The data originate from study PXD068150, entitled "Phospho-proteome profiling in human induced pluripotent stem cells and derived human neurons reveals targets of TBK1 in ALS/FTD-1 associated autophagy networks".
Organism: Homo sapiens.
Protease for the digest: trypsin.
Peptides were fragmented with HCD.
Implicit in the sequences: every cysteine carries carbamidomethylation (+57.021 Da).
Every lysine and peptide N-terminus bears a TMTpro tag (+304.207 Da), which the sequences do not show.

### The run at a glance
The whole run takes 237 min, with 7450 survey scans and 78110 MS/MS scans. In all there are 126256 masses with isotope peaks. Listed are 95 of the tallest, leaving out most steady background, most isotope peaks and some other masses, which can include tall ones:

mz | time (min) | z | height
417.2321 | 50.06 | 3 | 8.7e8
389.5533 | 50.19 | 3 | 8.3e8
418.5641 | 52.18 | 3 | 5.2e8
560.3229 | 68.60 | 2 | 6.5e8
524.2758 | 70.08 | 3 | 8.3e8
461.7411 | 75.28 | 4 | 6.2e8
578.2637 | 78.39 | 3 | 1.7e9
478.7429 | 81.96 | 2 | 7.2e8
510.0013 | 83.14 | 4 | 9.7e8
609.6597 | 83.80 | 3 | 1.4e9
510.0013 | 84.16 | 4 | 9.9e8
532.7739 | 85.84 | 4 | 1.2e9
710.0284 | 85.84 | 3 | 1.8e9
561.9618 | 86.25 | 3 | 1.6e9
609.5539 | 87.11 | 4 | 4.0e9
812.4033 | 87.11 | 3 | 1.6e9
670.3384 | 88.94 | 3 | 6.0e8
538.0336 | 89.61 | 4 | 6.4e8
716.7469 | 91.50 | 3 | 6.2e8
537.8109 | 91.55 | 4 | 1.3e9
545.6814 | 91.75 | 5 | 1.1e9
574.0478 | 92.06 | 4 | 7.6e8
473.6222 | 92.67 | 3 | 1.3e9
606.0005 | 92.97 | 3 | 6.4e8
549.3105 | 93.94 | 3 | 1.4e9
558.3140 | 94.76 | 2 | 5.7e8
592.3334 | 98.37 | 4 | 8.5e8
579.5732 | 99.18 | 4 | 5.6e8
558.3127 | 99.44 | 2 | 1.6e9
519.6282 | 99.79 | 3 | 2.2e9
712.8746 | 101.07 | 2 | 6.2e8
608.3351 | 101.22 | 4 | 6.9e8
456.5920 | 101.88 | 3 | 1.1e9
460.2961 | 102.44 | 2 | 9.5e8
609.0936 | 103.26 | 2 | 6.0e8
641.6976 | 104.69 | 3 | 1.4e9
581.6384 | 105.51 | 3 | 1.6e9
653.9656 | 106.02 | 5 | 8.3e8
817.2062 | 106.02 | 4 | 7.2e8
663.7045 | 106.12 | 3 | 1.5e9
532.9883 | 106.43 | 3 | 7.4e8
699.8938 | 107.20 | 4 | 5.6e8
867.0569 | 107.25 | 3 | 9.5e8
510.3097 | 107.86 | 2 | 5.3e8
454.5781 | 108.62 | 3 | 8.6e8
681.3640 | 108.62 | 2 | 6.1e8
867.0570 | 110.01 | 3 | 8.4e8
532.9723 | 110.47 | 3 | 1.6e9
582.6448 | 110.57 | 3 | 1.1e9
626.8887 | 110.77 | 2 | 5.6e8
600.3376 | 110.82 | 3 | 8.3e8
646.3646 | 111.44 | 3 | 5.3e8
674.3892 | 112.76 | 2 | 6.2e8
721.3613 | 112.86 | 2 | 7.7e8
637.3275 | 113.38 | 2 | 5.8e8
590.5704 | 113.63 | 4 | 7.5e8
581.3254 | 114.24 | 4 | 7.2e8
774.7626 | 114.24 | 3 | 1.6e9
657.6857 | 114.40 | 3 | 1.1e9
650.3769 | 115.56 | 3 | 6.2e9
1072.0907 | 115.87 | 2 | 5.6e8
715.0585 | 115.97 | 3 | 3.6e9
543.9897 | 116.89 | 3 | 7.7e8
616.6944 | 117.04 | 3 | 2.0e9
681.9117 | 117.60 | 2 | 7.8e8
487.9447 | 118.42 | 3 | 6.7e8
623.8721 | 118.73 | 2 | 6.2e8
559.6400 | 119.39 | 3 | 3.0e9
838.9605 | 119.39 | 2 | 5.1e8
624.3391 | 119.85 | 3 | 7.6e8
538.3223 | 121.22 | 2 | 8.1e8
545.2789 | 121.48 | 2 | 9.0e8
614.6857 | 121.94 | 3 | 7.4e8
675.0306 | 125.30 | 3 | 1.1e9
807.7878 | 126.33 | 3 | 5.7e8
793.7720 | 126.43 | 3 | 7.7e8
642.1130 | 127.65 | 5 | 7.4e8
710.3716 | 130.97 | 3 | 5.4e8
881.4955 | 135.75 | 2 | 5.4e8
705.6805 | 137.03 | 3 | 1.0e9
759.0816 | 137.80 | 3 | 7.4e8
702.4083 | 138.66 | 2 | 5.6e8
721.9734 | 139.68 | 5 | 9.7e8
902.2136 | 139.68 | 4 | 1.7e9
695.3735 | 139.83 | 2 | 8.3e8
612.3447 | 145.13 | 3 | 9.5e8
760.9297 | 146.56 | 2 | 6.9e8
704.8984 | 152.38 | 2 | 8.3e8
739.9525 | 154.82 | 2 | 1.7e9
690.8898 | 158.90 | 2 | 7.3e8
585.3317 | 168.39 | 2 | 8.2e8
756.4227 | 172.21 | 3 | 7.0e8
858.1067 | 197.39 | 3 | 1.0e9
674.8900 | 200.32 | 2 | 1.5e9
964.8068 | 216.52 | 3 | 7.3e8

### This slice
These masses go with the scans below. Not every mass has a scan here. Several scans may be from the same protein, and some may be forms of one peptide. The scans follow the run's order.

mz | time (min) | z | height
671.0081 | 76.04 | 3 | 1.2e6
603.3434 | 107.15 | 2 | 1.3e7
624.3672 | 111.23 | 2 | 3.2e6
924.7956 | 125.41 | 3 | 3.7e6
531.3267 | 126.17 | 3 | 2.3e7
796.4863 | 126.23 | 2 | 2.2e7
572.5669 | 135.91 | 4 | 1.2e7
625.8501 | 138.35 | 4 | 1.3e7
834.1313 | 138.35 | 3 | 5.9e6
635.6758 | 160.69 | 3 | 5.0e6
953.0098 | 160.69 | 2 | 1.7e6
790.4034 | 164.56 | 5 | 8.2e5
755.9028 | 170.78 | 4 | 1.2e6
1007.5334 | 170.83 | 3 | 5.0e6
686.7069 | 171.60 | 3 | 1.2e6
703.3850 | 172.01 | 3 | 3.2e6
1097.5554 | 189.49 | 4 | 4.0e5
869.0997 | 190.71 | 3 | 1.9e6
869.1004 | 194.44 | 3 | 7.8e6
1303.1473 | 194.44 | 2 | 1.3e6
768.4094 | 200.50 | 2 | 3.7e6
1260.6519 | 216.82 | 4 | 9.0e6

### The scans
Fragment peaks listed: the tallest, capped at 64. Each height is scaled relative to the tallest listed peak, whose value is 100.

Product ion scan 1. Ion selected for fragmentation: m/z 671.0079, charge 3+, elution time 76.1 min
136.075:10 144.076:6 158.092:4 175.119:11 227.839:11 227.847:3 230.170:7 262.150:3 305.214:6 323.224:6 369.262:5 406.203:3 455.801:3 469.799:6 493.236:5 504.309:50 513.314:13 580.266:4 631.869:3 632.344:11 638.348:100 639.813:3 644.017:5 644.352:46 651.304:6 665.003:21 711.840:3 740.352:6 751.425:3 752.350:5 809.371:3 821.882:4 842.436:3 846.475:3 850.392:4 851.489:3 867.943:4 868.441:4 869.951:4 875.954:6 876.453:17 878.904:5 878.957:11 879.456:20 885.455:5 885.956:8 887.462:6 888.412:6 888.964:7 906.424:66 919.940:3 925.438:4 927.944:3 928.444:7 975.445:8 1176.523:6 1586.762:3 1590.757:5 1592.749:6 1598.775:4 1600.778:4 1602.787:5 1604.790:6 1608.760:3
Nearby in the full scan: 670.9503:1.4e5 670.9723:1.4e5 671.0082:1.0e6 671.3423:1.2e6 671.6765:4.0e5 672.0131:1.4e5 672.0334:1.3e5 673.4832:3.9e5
Peptide: KSNS[Phospho]PGTASSGSSR
Chance of being right: 0.99
Marked peaks:
158.092 → y1-NH3
175.119 → y1
262.150 → y2
305.214 → intact tag
369.262 → b1++
406.203 → y4
469.799 → b3++
493.236 → y5
504.309 → b4-H3PO4++
580.266 → y6
631.869 → b7-H3PO4++
638.348 → precursor-H3PO4+++
651.304 → y7
665.003 → precursor-H2O+++
752.350 → y8
809.371 → y9
888.412 → y10-H2O
906.424 → y10
975.445 → y11-H3PO4
1176.523 → y13-H3PO4

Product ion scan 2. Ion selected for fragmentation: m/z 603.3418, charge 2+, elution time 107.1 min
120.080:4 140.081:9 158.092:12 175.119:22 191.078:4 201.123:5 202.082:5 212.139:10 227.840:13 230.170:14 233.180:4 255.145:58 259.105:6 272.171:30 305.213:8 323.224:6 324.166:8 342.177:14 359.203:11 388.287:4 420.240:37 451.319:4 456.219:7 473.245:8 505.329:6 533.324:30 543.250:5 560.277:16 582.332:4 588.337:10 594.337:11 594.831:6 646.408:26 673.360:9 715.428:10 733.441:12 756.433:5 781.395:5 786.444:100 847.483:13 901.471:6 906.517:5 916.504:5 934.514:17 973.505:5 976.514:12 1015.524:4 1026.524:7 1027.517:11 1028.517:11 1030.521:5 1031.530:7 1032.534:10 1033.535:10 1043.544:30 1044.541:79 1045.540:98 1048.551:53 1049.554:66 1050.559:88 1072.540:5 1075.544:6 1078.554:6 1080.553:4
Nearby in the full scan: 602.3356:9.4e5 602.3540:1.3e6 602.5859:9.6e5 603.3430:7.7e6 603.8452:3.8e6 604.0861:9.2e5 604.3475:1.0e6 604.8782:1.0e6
Peptide: DLISNSPR
Chance of being right: 0.99
Marked peaks:
158.092 → y1-NH3
175.119 → y1
201.123 → IS internal
202.082 → SN internal
255.145 → y2-NH3
272.171 → y2
305.213 → intact tag
342.177 → y3-NH3
359.203 → y3
420.240 → b1
456.219 → y4-NH3
473.245 → y4
505.329 → a2
533.324 → b2
543.250 → y5-NH3
560.277 → y5
594.337 → precursor-H2O++
594.831 → precursor-NH3++
646.408 → b3
673.360 → y6
715.428 → b4-H2O
733.441 → b4
786.444 → y7
847.483 → b5
906.517 → a6
916.504 → b6-H2O
934.514 → b6

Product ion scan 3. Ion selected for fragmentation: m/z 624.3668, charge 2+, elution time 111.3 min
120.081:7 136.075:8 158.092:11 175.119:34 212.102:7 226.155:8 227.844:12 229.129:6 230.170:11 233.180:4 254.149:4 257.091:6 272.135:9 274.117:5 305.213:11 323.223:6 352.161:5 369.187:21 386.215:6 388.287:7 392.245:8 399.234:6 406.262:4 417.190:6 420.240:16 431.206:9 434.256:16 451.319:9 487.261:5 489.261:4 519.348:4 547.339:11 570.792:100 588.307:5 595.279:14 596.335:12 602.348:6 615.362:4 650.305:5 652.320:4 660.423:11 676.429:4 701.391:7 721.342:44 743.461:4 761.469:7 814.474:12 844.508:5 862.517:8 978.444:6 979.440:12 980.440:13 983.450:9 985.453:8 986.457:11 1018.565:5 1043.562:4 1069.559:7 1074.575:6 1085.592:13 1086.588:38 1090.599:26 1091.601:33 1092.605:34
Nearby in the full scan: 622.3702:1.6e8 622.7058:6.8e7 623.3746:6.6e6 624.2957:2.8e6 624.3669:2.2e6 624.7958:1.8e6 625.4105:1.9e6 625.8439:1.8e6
Peptide: EILTTPNR
Chance of being right: 0.99
Marked peaks:
158.092 → y1-NH3
175.119 → y1
272.135 → y2-NH3
305.213 → intact tag
369.187 → y3-NH3
386.215 → y3
406.262 → a1
434.256 → b1
487.261 → y4
519.348 → a2
547.339 → b2
588.307 → y5
615.362 → precursor-H2O++
660.423 → b3
701.391 → y6
743.461 → b4-H2O
761.469 → b4
814.474 → y7
844.508 → b5-H2O
862.517 → b5

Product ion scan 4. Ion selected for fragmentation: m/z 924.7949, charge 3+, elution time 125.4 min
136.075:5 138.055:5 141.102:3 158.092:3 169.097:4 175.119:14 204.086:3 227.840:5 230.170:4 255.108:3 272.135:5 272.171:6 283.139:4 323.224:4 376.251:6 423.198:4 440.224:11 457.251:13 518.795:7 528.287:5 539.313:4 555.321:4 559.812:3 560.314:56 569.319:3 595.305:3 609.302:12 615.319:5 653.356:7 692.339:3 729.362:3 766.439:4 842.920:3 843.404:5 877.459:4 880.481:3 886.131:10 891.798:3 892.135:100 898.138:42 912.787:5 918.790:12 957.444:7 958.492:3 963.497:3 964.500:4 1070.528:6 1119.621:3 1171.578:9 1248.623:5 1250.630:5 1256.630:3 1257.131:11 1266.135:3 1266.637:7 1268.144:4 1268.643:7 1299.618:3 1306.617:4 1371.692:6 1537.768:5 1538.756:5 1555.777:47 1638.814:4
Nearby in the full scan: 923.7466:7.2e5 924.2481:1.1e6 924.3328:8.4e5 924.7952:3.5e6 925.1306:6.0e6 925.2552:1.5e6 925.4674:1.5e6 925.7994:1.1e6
Peptide: AYNLNRT[Phospho]PSTVTLNNNSAPANR
Chance of being right: 0.98
Marked peaks:
136.075 → imm Y
141.102 → AP-CO internal
158.092 → y1-NH3
169.097 → AP internal
175.119 → y1
272.135 → y2-NH3
283.139 → PAN internal
376.251 → b1
440.224 → y4-NH3
457.251 → y4
518.795 → b6++
528.287 → y5
539.313 → b2
560.314 → b7-H3PO4++
609.302 → b7++
615.319 → y6
653.356 → b3
692.339 → b9-H2O++
729.362 → y7
766.439 → b4
842.920 → b12-H2O++
843.404 → y8
880.481 → b5
892.135 → precursor-H3PO4+++
918.790 → precursor-H2O+++
957.444 → y9
1070.528 → y10
1119.621 → b7-H3PO4
1171.578 → y11
1371.692 → y13
1537.768 → y15-H2O
1538.756 → y15-NH3
1555.777 → y15
1638.814 → y16-H3PO4

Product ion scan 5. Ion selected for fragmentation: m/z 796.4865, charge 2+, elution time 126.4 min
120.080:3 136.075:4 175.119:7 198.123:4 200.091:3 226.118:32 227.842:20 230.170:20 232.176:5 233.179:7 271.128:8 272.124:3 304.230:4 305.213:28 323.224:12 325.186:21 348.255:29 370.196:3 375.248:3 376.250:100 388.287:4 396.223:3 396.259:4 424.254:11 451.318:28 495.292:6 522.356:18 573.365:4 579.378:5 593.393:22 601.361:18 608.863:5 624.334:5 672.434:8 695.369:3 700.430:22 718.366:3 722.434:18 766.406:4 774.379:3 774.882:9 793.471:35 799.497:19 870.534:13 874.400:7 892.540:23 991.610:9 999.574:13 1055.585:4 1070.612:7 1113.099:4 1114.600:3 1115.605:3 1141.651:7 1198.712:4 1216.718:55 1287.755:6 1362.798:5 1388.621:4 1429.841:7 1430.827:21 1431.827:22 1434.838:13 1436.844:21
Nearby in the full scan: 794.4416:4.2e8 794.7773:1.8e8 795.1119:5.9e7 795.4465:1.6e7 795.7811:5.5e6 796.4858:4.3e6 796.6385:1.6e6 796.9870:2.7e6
Peptide: APQVVAEAAK
Chance of being right: 0.99
Marked peaks:
198.123 → PQ-CO internal
226.118 → PQ internal
272.124 → AEA internal
305.213 → intact tag
325.186 → PQV internal
348.255 → a1
376.250 → b1
424.254 → PQVV internal
451.318 → y1
495.292 → PQVVA internal
522.356 → y2
573.365 → a3
593.393 → y3
601.361 → b3
608.863 → y9++
624.334 → PQVVAE internal
672.434 → a4
700.430 → b4
722.434 → y4
793.471 → y5
799.497 → b5
870.534 → b6
892.540 → y6
991.610 → y7
999.574 → b7
1070.612 → b8
1141.651 → b9
1198.712 → y9-H2O
1216.718 → y9

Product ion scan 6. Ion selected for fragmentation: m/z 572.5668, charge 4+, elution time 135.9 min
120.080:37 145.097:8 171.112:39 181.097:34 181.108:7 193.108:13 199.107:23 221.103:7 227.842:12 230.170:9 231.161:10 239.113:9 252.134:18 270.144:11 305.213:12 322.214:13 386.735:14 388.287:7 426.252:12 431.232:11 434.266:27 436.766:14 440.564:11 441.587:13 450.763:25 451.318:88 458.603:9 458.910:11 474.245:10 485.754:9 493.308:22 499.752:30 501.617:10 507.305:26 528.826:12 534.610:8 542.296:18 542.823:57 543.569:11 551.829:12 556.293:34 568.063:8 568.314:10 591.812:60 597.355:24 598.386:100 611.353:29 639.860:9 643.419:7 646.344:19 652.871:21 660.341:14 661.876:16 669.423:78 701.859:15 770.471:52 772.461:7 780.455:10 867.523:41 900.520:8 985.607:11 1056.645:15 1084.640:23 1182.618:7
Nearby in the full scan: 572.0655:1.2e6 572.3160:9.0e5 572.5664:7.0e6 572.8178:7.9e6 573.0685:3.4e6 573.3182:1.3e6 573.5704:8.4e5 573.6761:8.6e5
Peptide: RLS[Phospho]EQLAHTPTAFK
Chance of being right: 0.99
Marked peaks:
120.080 → imm F
171.112 → TP-CO internal
181.097 → TP-H2O internal
199.107 → TP internal
221.103 → HT-H2O internal
231.161 → b1++
239.113 → HT internal
252.134 → PTA-H2O internal
270.144 → PTA internal
305.213 → intact tag
322.214 → b3-H3PO4++
386.735 → b4-H3PO4++
434.266 → y5++
440.564 → b8+++
450.763 → b5-H3PO4++
451.318 → y1
474.245 → b9+++
499.752 → b5++
507.305 → b6-H3PO4++
542.823 → b7-H3PO4++
556.293 → b6++
568.063 → precursor-H2O++++
568.314 → precursor-NH3++++
591.812 → b7++
598.386 → y2
611.353 → b8-H3PO4++
643.419 → b3-H3PO4
660.341 → b8++
661.876 → b9-H3PO4++
669.423 → y3
701.859 → b9-H2O++
770.471 → y4
772.461 → b4-H3PO4
867.523 → y5
900.520 → b5-H3PO4
1084.640 → b7-H3PO4
1182.618 → b7

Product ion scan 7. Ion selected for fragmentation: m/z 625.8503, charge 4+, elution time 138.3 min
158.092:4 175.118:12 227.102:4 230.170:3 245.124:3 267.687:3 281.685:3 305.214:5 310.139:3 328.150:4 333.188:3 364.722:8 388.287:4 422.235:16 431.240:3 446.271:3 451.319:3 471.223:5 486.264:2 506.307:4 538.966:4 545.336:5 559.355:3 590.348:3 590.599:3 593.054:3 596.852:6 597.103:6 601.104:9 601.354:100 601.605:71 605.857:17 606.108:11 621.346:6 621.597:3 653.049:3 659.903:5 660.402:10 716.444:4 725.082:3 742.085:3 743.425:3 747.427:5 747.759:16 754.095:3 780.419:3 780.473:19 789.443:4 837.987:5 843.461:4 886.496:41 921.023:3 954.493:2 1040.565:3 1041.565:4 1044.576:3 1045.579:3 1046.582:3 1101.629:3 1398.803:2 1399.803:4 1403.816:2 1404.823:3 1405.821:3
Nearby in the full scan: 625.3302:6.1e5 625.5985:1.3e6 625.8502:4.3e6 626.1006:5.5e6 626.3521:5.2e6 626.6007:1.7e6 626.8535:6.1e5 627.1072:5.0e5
Peptide: RTPS[Phospho]DGALKPETLLASR
Chance of being right: 0.95
Marked peaks:
158.092 → y1-NH3
175.118 → y1
227.102 → PE internal
245.124 → y2-NH3
281.685 → b2++
305.214 → intact tag
310.139 → PET-H2O internal
328.150 → PET internal
333.188 → y3
364.722 → b4-H3PO4++
422.235 → b5-H3PO4++
446.271 → y4
471.223 → b5++
486.264 → b7-H3PO4++
538.966 → b9+++
545.336 → b2-NH3
559.355 → y5
601.354 → precursor-H3PO4++++
601.605 → precursor-H3PO4++++ isotope
621.346 → precursor-H2O++++
621.597 → precursor-NH3++++
659.903 → y9++
660.402 → y6
716.444 → y10++
780.473 → y12++
789.443 → y7
837.987 → y13++
843.461 → b5-H3PO4
886.496 → y8
921.023 → y15-H3PO4++

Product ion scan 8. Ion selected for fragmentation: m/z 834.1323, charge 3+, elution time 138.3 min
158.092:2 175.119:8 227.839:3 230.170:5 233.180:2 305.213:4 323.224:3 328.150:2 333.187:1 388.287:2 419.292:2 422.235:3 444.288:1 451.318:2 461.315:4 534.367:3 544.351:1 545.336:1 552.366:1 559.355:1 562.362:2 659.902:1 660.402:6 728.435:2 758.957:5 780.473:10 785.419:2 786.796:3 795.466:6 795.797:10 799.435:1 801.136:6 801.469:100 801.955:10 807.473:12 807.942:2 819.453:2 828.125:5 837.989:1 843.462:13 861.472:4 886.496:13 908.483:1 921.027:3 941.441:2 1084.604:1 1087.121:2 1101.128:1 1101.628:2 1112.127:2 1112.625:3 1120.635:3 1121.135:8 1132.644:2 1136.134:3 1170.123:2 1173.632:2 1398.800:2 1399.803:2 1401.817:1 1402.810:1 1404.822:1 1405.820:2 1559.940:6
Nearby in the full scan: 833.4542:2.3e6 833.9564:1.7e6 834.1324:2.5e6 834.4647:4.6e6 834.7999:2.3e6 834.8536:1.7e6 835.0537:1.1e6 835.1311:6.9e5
Same neutral mass as scan 7, in a different charge state and at about the same time. The peaks in common include scan 7's y1, y3, y5, y6, y8, y9++, y12++ and y13++.
Peptide: RTPS[Phospho]DGALKPETLLASR
Chance of being right: 0.95
Marked peaks:
158.092 → y1-NH3
175.119 → y1
305.213 → intact tag
328.150 → PET internal
333.187 → y3
422.235 → b5-H3PO4++
461.315 → b1
534.367 → a2
544.351 → b2-H2O
545.336 → b2-NH3
559.355 → y5
562.362 → b2
659.902 → y9++
660.402 → y6
728.435 → b4-H3PO4
758.957 → b9-H3PO4++
780.473 → y12++
799.435 → b9-NH3++
801.469 → precursor-H3PO4+++
807.942 → b9++
828.125 → precursor-H2O+++
837.989 → y13++
843.462 → b5-H3PO4
886.496 → y8
921.027 → y15-H3PO4++
941.441 → b5
1084.604 → b14++
1559.940 → y12

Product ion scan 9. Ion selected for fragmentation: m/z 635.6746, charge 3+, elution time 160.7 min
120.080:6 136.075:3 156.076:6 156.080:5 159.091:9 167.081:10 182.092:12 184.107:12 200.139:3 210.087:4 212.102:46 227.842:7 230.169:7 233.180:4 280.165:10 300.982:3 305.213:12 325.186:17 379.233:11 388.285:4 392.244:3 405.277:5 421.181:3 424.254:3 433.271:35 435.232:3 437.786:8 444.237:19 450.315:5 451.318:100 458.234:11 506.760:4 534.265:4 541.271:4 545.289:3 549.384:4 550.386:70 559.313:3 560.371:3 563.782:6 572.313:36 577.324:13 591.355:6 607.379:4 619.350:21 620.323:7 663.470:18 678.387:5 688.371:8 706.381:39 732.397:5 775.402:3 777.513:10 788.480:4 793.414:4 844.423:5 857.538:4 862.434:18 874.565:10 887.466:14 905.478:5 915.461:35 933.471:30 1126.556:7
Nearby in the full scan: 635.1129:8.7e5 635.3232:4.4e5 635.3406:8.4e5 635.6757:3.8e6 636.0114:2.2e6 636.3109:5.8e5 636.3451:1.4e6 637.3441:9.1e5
Peptide: QWSSS[Phospho]APNLVK
Chance of being right: 0.98
Marked peaks:
159.091 → imm W
184.107 → PN-CO internal
212.102 → PN internal
305.213 → intact tag
325.186 → PNL internal
405.277 → a1
424.254 → PNLV internal
433.271 → b1
437.786 → y5++
451.318 → y1
550.386 → y2
591.355 → a2
619.350 → b2
663.470 → y3
678.387 → a3
688.371 → b3-H2O
706.381 → b3
775.402 → b4-H2O
777.513 → y4
793.414 → b4
857.538 → y5-NH3
862.434 → b5-H3PO4
874.565 → y5
933.471 → b6-H3PO4

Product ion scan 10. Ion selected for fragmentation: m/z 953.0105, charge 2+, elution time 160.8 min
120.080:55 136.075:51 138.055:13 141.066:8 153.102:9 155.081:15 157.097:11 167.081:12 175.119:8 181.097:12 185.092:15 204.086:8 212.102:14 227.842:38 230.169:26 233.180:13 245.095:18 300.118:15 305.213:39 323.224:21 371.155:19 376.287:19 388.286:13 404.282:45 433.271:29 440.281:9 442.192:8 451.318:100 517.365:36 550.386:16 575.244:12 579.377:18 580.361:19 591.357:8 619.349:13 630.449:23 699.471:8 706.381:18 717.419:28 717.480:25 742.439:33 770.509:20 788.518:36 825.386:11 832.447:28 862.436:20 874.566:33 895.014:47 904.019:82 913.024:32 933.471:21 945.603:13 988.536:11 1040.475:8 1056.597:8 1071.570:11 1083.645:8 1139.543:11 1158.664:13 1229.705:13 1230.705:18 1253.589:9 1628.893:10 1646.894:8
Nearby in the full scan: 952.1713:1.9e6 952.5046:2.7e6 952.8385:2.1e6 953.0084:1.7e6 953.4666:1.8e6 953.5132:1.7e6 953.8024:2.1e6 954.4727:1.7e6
Same neutral mass as scan 9, in a different charge state and at about the same time. Shared peaks include that scan's b1, b2, b3, y1, y2 and y5.
Peptide: QWSSS[Phospho]APNLVK
Chance of being right: 0.55
Next best: QWSS[Phospho]SAPNLVK (0.40)
The fragments leave the site open.
Marked peaks (first sequence):
305.213 → intact tag
433.271 → b1
451.318 → y1
550.386 → y2
591.357 → a2
619.349 → b2
706.381 → b3
862.436 → b5-H3PO4
874.566 → y5
904.019 → precursor-H3PO4++
933.471 → b6-H3PO4
945.603 → y6

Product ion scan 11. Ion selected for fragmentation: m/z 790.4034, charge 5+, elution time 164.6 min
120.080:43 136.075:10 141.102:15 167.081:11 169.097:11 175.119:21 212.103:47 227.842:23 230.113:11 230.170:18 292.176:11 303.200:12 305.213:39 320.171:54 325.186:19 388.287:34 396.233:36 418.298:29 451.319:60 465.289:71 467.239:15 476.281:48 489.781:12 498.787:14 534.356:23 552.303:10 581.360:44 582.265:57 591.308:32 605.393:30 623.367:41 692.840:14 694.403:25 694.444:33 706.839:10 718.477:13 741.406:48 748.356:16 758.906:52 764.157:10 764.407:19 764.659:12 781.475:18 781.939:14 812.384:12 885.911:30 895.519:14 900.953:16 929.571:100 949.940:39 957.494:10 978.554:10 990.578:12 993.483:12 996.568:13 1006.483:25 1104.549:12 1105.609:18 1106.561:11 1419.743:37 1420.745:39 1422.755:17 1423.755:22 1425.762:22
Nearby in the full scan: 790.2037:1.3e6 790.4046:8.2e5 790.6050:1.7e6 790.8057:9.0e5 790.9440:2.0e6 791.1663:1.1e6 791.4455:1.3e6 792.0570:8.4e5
Peptide: IYISNTFS[Phospho]PSKAEGDSAGTAGTPGGTPAGDK selected as M+1
Chance of being right: 0.65
Next best: IYISNTFSPSKAEGDSAGTAGT[Phospho]PGGTPAGDK selected as M+1 (0.10); IYISNTFSPS[Phospho]KAEGDSAGTAGTPGGTPAGDK selected as M+1 (0.05)
The fragments leave the site open.
Marked peaks (first sequence):
120.080 → imm F
136.075 → imm Y
212.103 → PGG internal
230.113 → AGT internal
305.213 → intact tag
396.233 → y5++
418.298 → b1
451.319 → y1
552.303 → y9++
581.360 → b2
623.367 → y3
694.403 → y4
694.444 → b3
781.475 → b4
895.519 → b5
978.554 → b6-H2O
996.568 → b6

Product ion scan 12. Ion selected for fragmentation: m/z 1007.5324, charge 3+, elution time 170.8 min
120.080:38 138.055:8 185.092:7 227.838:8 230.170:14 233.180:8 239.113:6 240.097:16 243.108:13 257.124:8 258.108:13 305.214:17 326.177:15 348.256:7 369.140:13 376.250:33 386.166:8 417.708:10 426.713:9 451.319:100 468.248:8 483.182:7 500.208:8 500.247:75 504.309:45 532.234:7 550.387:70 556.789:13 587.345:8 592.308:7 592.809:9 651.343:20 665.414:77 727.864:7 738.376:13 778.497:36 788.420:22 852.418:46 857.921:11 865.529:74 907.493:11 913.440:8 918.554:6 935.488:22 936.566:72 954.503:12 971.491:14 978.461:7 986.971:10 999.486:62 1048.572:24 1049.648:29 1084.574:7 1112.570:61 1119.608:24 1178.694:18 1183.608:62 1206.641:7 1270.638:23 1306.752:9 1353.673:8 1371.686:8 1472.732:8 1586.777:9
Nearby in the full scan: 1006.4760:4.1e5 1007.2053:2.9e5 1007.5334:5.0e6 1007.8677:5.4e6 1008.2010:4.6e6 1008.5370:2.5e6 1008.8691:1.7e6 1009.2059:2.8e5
Peptide: AQM[Oxidation]SNFLASTTNQQEIASLDVK
Chance of being right: 0.99
Marked peaks:
120.080 → imm F
240.097 → QE-H2O internal
243.108 → NQ internal
257.124 → QQ internal
258.108 → QE internal
305.214 → intact tag
348.256 → a1
376.250 → b1
386.166 → QQE internal
451.319 → y1
500.208 → NQQE internal
504.309 → b2
550.387 → y2
587.345 → b3-CH4SO
651.343 → b3
665.414 → y3
738.376 → b4
778.497 → y4
788.420 → b5-CH4SO
852.418 → b5
865.529 → y5
918.554 → y6-H2O
935.488 → b6-CH4SO
936.566 → y6
971.491 → a6
999.486 → b6
1048.572 → b7-CH4SO
1049.648 → y7
1084.574 → a7
1112.570 → b7
1119.608 → b8-CH4SO
1178.694 → y8
1183.608 → b8
1206.641 → b9-CH4SO
1270.638 → b9
1306.752 → y9
1353.673 → b10-H2O
1371.686 → b10
1472.732 → b11
1586.777 → b12

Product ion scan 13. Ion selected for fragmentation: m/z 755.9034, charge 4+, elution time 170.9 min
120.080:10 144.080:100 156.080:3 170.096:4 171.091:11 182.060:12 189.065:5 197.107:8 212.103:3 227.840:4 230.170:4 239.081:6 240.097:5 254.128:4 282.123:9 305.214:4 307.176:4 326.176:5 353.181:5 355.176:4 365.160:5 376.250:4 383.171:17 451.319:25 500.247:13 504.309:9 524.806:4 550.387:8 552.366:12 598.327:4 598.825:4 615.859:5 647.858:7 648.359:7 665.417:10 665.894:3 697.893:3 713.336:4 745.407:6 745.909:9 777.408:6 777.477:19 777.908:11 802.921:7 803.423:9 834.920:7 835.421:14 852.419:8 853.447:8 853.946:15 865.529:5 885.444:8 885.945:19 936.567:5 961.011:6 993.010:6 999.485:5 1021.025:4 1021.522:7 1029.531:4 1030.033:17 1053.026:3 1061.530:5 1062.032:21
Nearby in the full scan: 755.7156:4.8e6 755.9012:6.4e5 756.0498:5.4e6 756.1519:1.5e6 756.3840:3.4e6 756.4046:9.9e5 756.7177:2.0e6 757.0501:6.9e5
Same neutral mass as scan 12, in a different charge state and at about the same time. Recurring here: that scan's b2, b5, b6, y1, y2, y3, y5 and y6.
Peptide: AQM[Oxidation]SNFLASTTNQQEIASLDVK
Chance of being right: 0.90
Marked peaks:
120.080 → imm F
305.214 → intact tag
376.250 → b1
451.319 → y1
504.309 → b2
550.387 → y2
665.417 → y3
852.419 → b5
865.529 → y5
936.567 → y6
999.485 → b6

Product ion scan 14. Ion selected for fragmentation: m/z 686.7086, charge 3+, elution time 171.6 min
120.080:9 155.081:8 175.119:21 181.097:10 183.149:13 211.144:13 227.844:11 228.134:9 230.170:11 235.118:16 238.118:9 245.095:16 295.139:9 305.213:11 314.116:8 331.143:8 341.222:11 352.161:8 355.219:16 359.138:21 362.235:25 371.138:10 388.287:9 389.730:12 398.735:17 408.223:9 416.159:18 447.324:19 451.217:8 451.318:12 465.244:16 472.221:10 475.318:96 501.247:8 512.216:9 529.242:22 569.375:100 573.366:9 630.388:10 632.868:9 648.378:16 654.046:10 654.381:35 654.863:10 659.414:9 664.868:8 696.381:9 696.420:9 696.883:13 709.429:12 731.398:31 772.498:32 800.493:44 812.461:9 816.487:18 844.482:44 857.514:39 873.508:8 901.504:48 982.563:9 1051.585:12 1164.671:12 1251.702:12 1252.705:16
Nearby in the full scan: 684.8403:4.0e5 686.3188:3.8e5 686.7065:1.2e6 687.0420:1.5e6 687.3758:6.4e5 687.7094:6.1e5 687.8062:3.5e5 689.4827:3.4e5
Peptide: GIPHSLS[Phospho]GLQDPIIAR
Chance of being right: 0.95
Marked peaks:
175.119 → y1
305.213 → intact tag
355.219 → b4++
362.235 → b1
389.730 → b5-H2O++
398.735 → b5++
447.324 → a2
475.318 → b2
569.375 → y5
654.046 → precursor-H3PO4+++
696.381 → b11-H3PO4++
696.883 → b11-H3PO4++ isotope
709.429 → b4
812.461 → y7
982.563 → y9
1051.585 → y10-H3PO4
1164.671 → y11-H3PO4
1251.702 → y12-H3PO4
1252.705 → y12-H3PO4 isotope

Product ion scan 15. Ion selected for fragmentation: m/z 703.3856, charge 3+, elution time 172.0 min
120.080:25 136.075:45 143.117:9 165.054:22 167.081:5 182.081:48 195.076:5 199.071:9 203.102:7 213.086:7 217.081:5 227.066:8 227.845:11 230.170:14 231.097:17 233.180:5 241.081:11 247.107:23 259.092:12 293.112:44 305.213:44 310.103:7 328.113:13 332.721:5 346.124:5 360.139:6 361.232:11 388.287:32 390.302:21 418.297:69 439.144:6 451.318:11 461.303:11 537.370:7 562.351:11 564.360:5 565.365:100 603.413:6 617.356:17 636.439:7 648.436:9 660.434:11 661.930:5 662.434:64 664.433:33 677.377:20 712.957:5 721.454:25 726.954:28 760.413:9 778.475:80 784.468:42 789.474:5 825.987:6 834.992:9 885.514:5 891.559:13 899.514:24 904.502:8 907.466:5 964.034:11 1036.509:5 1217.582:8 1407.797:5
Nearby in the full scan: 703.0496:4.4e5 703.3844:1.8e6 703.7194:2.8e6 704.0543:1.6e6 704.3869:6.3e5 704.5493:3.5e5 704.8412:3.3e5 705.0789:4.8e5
Peptide: IFVGGIKEDTEEY
Chance of being right: 0.99
Marked peaks:
120.080 → imm F
136.075 → imm Y
182.081 → y1
199.071 → DT-H2O internal
203.102 → TE-CO internal
213.086 → TE-H2O internal
217.081 → DT internal
231.097 → TE internal
241.081 → EE-H2O internal
259.092 → EE internal
293.112 → y2-H2O
305.213 → intact tag
328.113 → EDT-H2O internal
346.124 → EDT internal
360.139 → TEE internal
390.302 → a1
418.297 → b1
537.370 → a2
562.351 → KE internal
565.365 → b2
603.413 → GIK internal
636.439 → a3
660.434 → GGIK internal
662.434 → b7++
664.433 → b3
677.377 → KED internal
721.454 → b4
726.954 → b8++
778.475 → b5
784.468 → b9++
825.987 → b10-H2O++
834.992 → b10++
891.559 → b6
899.514 → b11++
964.034 → b12++
1217.582 → y7

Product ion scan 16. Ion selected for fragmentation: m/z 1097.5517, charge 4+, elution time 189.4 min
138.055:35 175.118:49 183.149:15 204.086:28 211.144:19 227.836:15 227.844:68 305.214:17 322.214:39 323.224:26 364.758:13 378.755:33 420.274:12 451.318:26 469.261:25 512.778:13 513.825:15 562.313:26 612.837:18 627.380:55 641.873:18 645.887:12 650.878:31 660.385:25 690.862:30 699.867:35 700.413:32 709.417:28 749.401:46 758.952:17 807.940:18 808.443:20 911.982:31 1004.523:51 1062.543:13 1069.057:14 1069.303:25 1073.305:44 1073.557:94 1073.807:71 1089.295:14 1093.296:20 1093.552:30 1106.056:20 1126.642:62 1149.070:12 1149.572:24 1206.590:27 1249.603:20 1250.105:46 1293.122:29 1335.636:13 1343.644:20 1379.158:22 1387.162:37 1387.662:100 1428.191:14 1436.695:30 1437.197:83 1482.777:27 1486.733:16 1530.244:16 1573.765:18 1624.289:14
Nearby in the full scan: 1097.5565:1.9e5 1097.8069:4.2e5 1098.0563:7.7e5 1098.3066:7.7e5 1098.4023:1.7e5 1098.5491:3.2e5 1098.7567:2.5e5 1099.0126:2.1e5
Peptide: RLS[Phospho]ITSVTSSVVSTSSNSSDNAPSRPGSDGSILEPLLER
Chance of being right: 0.85
Marked peaks:
175.118 → y1
183.149 → PL-CO internal
211.144 → PL internal
305.214 → intact tag
322.214 → b3-H3PO4++
378.755 → b4-H3PO4++
469.261 → b5-H2O++
512.778 → b6-H2O++
562.313 → b7-H2O++
612.837 → b8-H2O++
627.380 → y5
699.867 → b10-H2O++
709.417 → b11-H3PO4++
749.401 → b11-H2O++
758.952 → b12-H3PO4++
807.940 → b12++
808.443 → b12++ isotope
911.982 → y17++
1004.523 → y19++
1093.296 → precursor-NH3++++
1093.552 → precursor-NH3++++ isotope
1126.642 → y10
1149.070 → y22++
1149.572 → y22++ isotope
1249.603 → y24++
1250.105 → y24++ isotope
1293.122 → y25++
1343.644 → y26++
1387.162 → y27++
1387.662 → y27++ isotope
1428.191 → y28-NH3++
1436.695 → y28++
1437.197 → y28++ isotope
1482.777 → y14
1530.244 → b27++
1573.765 → b28++

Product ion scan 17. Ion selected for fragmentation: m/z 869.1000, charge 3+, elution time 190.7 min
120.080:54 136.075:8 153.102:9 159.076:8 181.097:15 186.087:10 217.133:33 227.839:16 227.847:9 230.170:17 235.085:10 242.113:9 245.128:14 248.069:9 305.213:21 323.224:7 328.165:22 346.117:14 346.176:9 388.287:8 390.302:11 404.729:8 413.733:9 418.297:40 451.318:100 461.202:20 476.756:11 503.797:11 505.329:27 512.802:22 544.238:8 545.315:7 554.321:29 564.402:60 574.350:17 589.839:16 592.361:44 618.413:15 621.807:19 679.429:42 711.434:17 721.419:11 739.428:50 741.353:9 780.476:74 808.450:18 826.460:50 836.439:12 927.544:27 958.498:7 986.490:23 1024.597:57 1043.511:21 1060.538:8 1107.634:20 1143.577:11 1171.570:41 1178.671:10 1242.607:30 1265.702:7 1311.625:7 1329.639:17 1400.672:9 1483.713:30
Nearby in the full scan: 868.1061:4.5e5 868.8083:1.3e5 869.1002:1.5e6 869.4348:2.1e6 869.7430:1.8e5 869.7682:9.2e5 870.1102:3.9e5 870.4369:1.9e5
Peptide: LSSFSCGQASAT[Phospho]PFTDIK
Chance of being right: 0.99
Marked peaks:
120.080 → imm F
159.076 → AS internal
186.087 → GQ internal
217.133 → PF-CO internal
245.128 → PF internal
248.069 → SC internal
305.213 → intact tag
328.165 → PFT-H2O internal
346.117 → CGQ internal
346.176 → PFT internal
390.302 → a1
418.297 → b1
451.318 → y1
461.202 → PFTD internal
503.797 → y6-H2O++
505.329 → b2
512.802 → y6++
554.321 → y7-H3PO4++
564.402 → y2
574.350 → b3-H2O
589.839 → y8-H3PO4++
592.361 → b3
679.429 → y3
711.434 → a4
721.419 → b4-H2O
739.428 → b4
780.476 → y4
808.450 → b5-H2O
826.460 → b5
836.439 → precursor-H3PO4+++
927.544 → y5
958.498 → a6
986.490 → b6
1024.597 → y6
1043.511 → b7
1107.634 → y7-H3PO4
1143.577 → a8
1171.570 → b8
1178.671 → y8-H3PO4
1242.607 → b9
1265.702 → y9-H3PO4
1311.625 → b10-H2O
1329.639 → b10
1400.672 → b11
1483.713 → b12-H3PO4

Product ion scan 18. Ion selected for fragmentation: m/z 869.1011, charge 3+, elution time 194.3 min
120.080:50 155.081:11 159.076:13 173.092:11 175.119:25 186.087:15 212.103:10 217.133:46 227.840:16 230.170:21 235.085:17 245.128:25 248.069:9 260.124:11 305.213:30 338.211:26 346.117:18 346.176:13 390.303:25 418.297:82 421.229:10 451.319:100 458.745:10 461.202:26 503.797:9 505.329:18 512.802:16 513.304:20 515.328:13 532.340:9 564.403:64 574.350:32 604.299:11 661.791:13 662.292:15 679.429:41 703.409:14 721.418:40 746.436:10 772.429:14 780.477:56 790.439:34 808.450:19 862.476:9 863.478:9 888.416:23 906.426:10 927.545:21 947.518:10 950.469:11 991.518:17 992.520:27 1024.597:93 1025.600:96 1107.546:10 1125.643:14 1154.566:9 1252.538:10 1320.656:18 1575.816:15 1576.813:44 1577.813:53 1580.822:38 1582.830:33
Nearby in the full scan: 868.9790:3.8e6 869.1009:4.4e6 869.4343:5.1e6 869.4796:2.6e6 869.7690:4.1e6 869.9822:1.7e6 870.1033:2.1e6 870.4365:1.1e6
Same precursor as scan 17, but 4 min later. A modification may sit on another residue here, which would move the fragments between the two sites. Shared peaks include that scan's b2, y1, y2, y3, y4, y5, y6 and y6++.
Peptide: LSS[Phospho]FSCGQASATPFTDIK
Chance of being right: 0.95
Marked peaks:
120.080 → imm F
155.081 → AT-H2O internal
159.076 → AS internal
173.092 → AT internal
186.087 → GQ internal
217.133 → PF-CO internal
245.128 → PF internal
248.069 → SC internal
260.124 → SAT internal
305.213 → intact tag
346.117 → CGQ internal
346.176 → TPF internal
390.303 → a1
418.297 → b1
451.319 → y1
461.202 → PFTD internal
503.797 → y6-H2O++
505.329 → b2
512.802 → y6++
513.304 → y6++ isotope
564.403 → y2
574.350 → b3-H3PO4
679.429 → y3
721.418 → b4-H3PO4
780.477 → y4
808.450 → b5-H3PO4
888.416 → b5-H2O
906.426 → b5
927.545 → y5
1024.597 → y6
1025.600 → y6 isotope
1125.643 → y7
Probable second peptide in the scan: LNVDEAFEQLVR, charge 2, m/z 868.98; its peaks: y1 175.119, y4 515.328, b2 532.340, b4 746.436, y7 862.476, y8 991.518

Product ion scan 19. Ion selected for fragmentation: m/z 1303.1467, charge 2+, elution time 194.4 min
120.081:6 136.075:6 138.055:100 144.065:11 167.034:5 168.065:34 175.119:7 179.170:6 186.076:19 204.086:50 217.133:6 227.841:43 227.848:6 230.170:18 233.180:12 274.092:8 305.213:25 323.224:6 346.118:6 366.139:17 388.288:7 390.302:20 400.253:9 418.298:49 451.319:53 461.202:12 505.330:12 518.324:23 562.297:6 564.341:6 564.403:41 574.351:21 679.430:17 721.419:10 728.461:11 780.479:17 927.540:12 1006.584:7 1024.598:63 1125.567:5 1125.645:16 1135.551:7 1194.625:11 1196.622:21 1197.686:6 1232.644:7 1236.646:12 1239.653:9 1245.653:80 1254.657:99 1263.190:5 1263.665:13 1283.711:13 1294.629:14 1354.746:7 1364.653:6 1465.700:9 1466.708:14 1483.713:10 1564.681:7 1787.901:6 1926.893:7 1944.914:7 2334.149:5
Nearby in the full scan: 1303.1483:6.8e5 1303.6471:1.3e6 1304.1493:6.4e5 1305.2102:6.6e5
Same neutral mass as scan 17, at another charge, but 4 min later. A modification may sit on another residue here, which would move the fragments between the two sites. Recurring here: that scan's b1, b2, y1, y2, y3, y4, y5 and y6.
Peptide: LSS[Phospho]FSCGQASATPFTDIK
Chance of being right: 0.75
Next best: LSSFS[Phospho]CGQASATPFTDIK (0.25)
The fragments leave the site open.
Marked peaks (first sequence):
120.081 → imm F
305.213 → intact tag
346.118 → CGQ internal
390.302 → a1
418.298 → b1
451.319 → y1
461.202 → PFTD internal
505.330 → b2
564.403 → y2
574.351 → b3-H3PO4
679.430 → y3
721.419 → b4-H3PO4
780.479 → y4
927.540 → y5
1006.584 → y6-H2O
1024.598 → y6
1125.645 → y7
1283.711 → y9
1294.629 → precursor-NH3++
1354.746 → y10
1483.713 → b12-H3PO4

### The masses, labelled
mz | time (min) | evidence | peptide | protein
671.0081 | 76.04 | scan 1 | KSNS[Phospho]PGTASSGSSR | ZC2HC1A
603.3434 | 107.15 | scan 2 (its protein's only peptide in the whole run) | DLISNSPR | POLR2C (rests on one peptide)
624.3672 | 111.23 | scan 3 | EILTTPNR | MELK
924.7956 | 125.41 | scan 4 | AYNLNRT[Phospho]PSTVTLNNNSAPANR | KIDINS220
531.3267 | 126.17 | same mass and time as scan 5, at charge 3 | APQVVAEAAK | DKC1
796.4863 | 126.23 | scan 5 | APQVVAEAAK | DKC1
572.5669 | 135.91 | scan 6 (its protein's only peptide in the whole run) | RLS[Phospho]EQLAHTPTAFK | PI4KB (rests on one peptide)
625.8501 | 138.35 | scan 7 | RTPS[Phospho]DGALKPETLLASR | MAP3K9
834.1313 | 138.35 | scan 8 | RTPS[Phospho]DGALKPETLLASR | MAP3K9
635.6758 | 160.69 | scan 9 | QWSSS[Phospho]APNLVK | MAP3K9
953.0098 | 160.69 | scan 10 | QWSSS[Phospho]APNLVK (site uncertain) | MAP3K9
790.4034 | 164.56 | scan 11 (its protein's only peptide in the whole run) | IYISNTFS[Phospho]PSKAEGDSAGTAGTPGGTPAGDK selected as M+1 (uncertain) | SMARCD2, if the peptide is right (rests on one peptide)
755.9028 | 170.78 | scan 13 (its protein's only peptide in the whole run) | AQM[Oxidation]SNFLASTTNQQEIASLDVK | SMARCD2 (rests on one peptide)
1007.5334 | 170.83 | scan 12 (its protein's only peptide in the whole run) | AQM[Oxidation]SNFLASTTNQQEIASLDVK | SMARCD2 (rests on one peptide)
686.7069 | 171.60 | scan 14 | GIPHSLS[Phospho]GLQDPIIAR | KIDINS220
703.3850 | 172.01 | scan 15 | IFVGGIKEDTEEY | HNRNPA3
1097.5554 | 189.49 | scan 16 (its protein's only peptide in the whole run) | RLS[Phospho]ITSVTSSVVSTSSNSSDNAPSRPGSDGSILEPLLER | DOCK5 (rests on one peptide)
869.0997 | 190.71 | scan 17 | LSSFSCGQASAT[Phospho]PFTDIK | MELK
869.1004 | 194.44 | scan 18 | LSS[Phospho]FSCGQASATPFTDIK | MELK
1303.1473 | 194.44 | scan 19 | LSS[Phospho]FSCGQASATPFTDIK (site uncertain) | MELK
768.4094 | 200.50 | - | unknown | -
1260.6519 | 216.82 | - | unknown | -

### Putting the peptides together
- Scans 3, 17, 18 and 19: 2 peptides of Maternal embryonic leucine zipper kinase (MELK, Q14680). These scans cover residues 334-351 and 456-463 of its 651 residues.
- Scans 4 and 14: 2 peptides of Kinase D-interacting substrate of 220 kDa (KIDINS220, Q9ULH0). These scans cover residues 1627-1642 and 1673-1694 of its 1771 residues.
- Scans 7, 8, 9 and 10: 2 peptides of Mitogen-activated protein kinase kinase kinase 9 (MAP3K9, P80192). These scans cover residues 648-658 and 914-930 of its 1104 residues.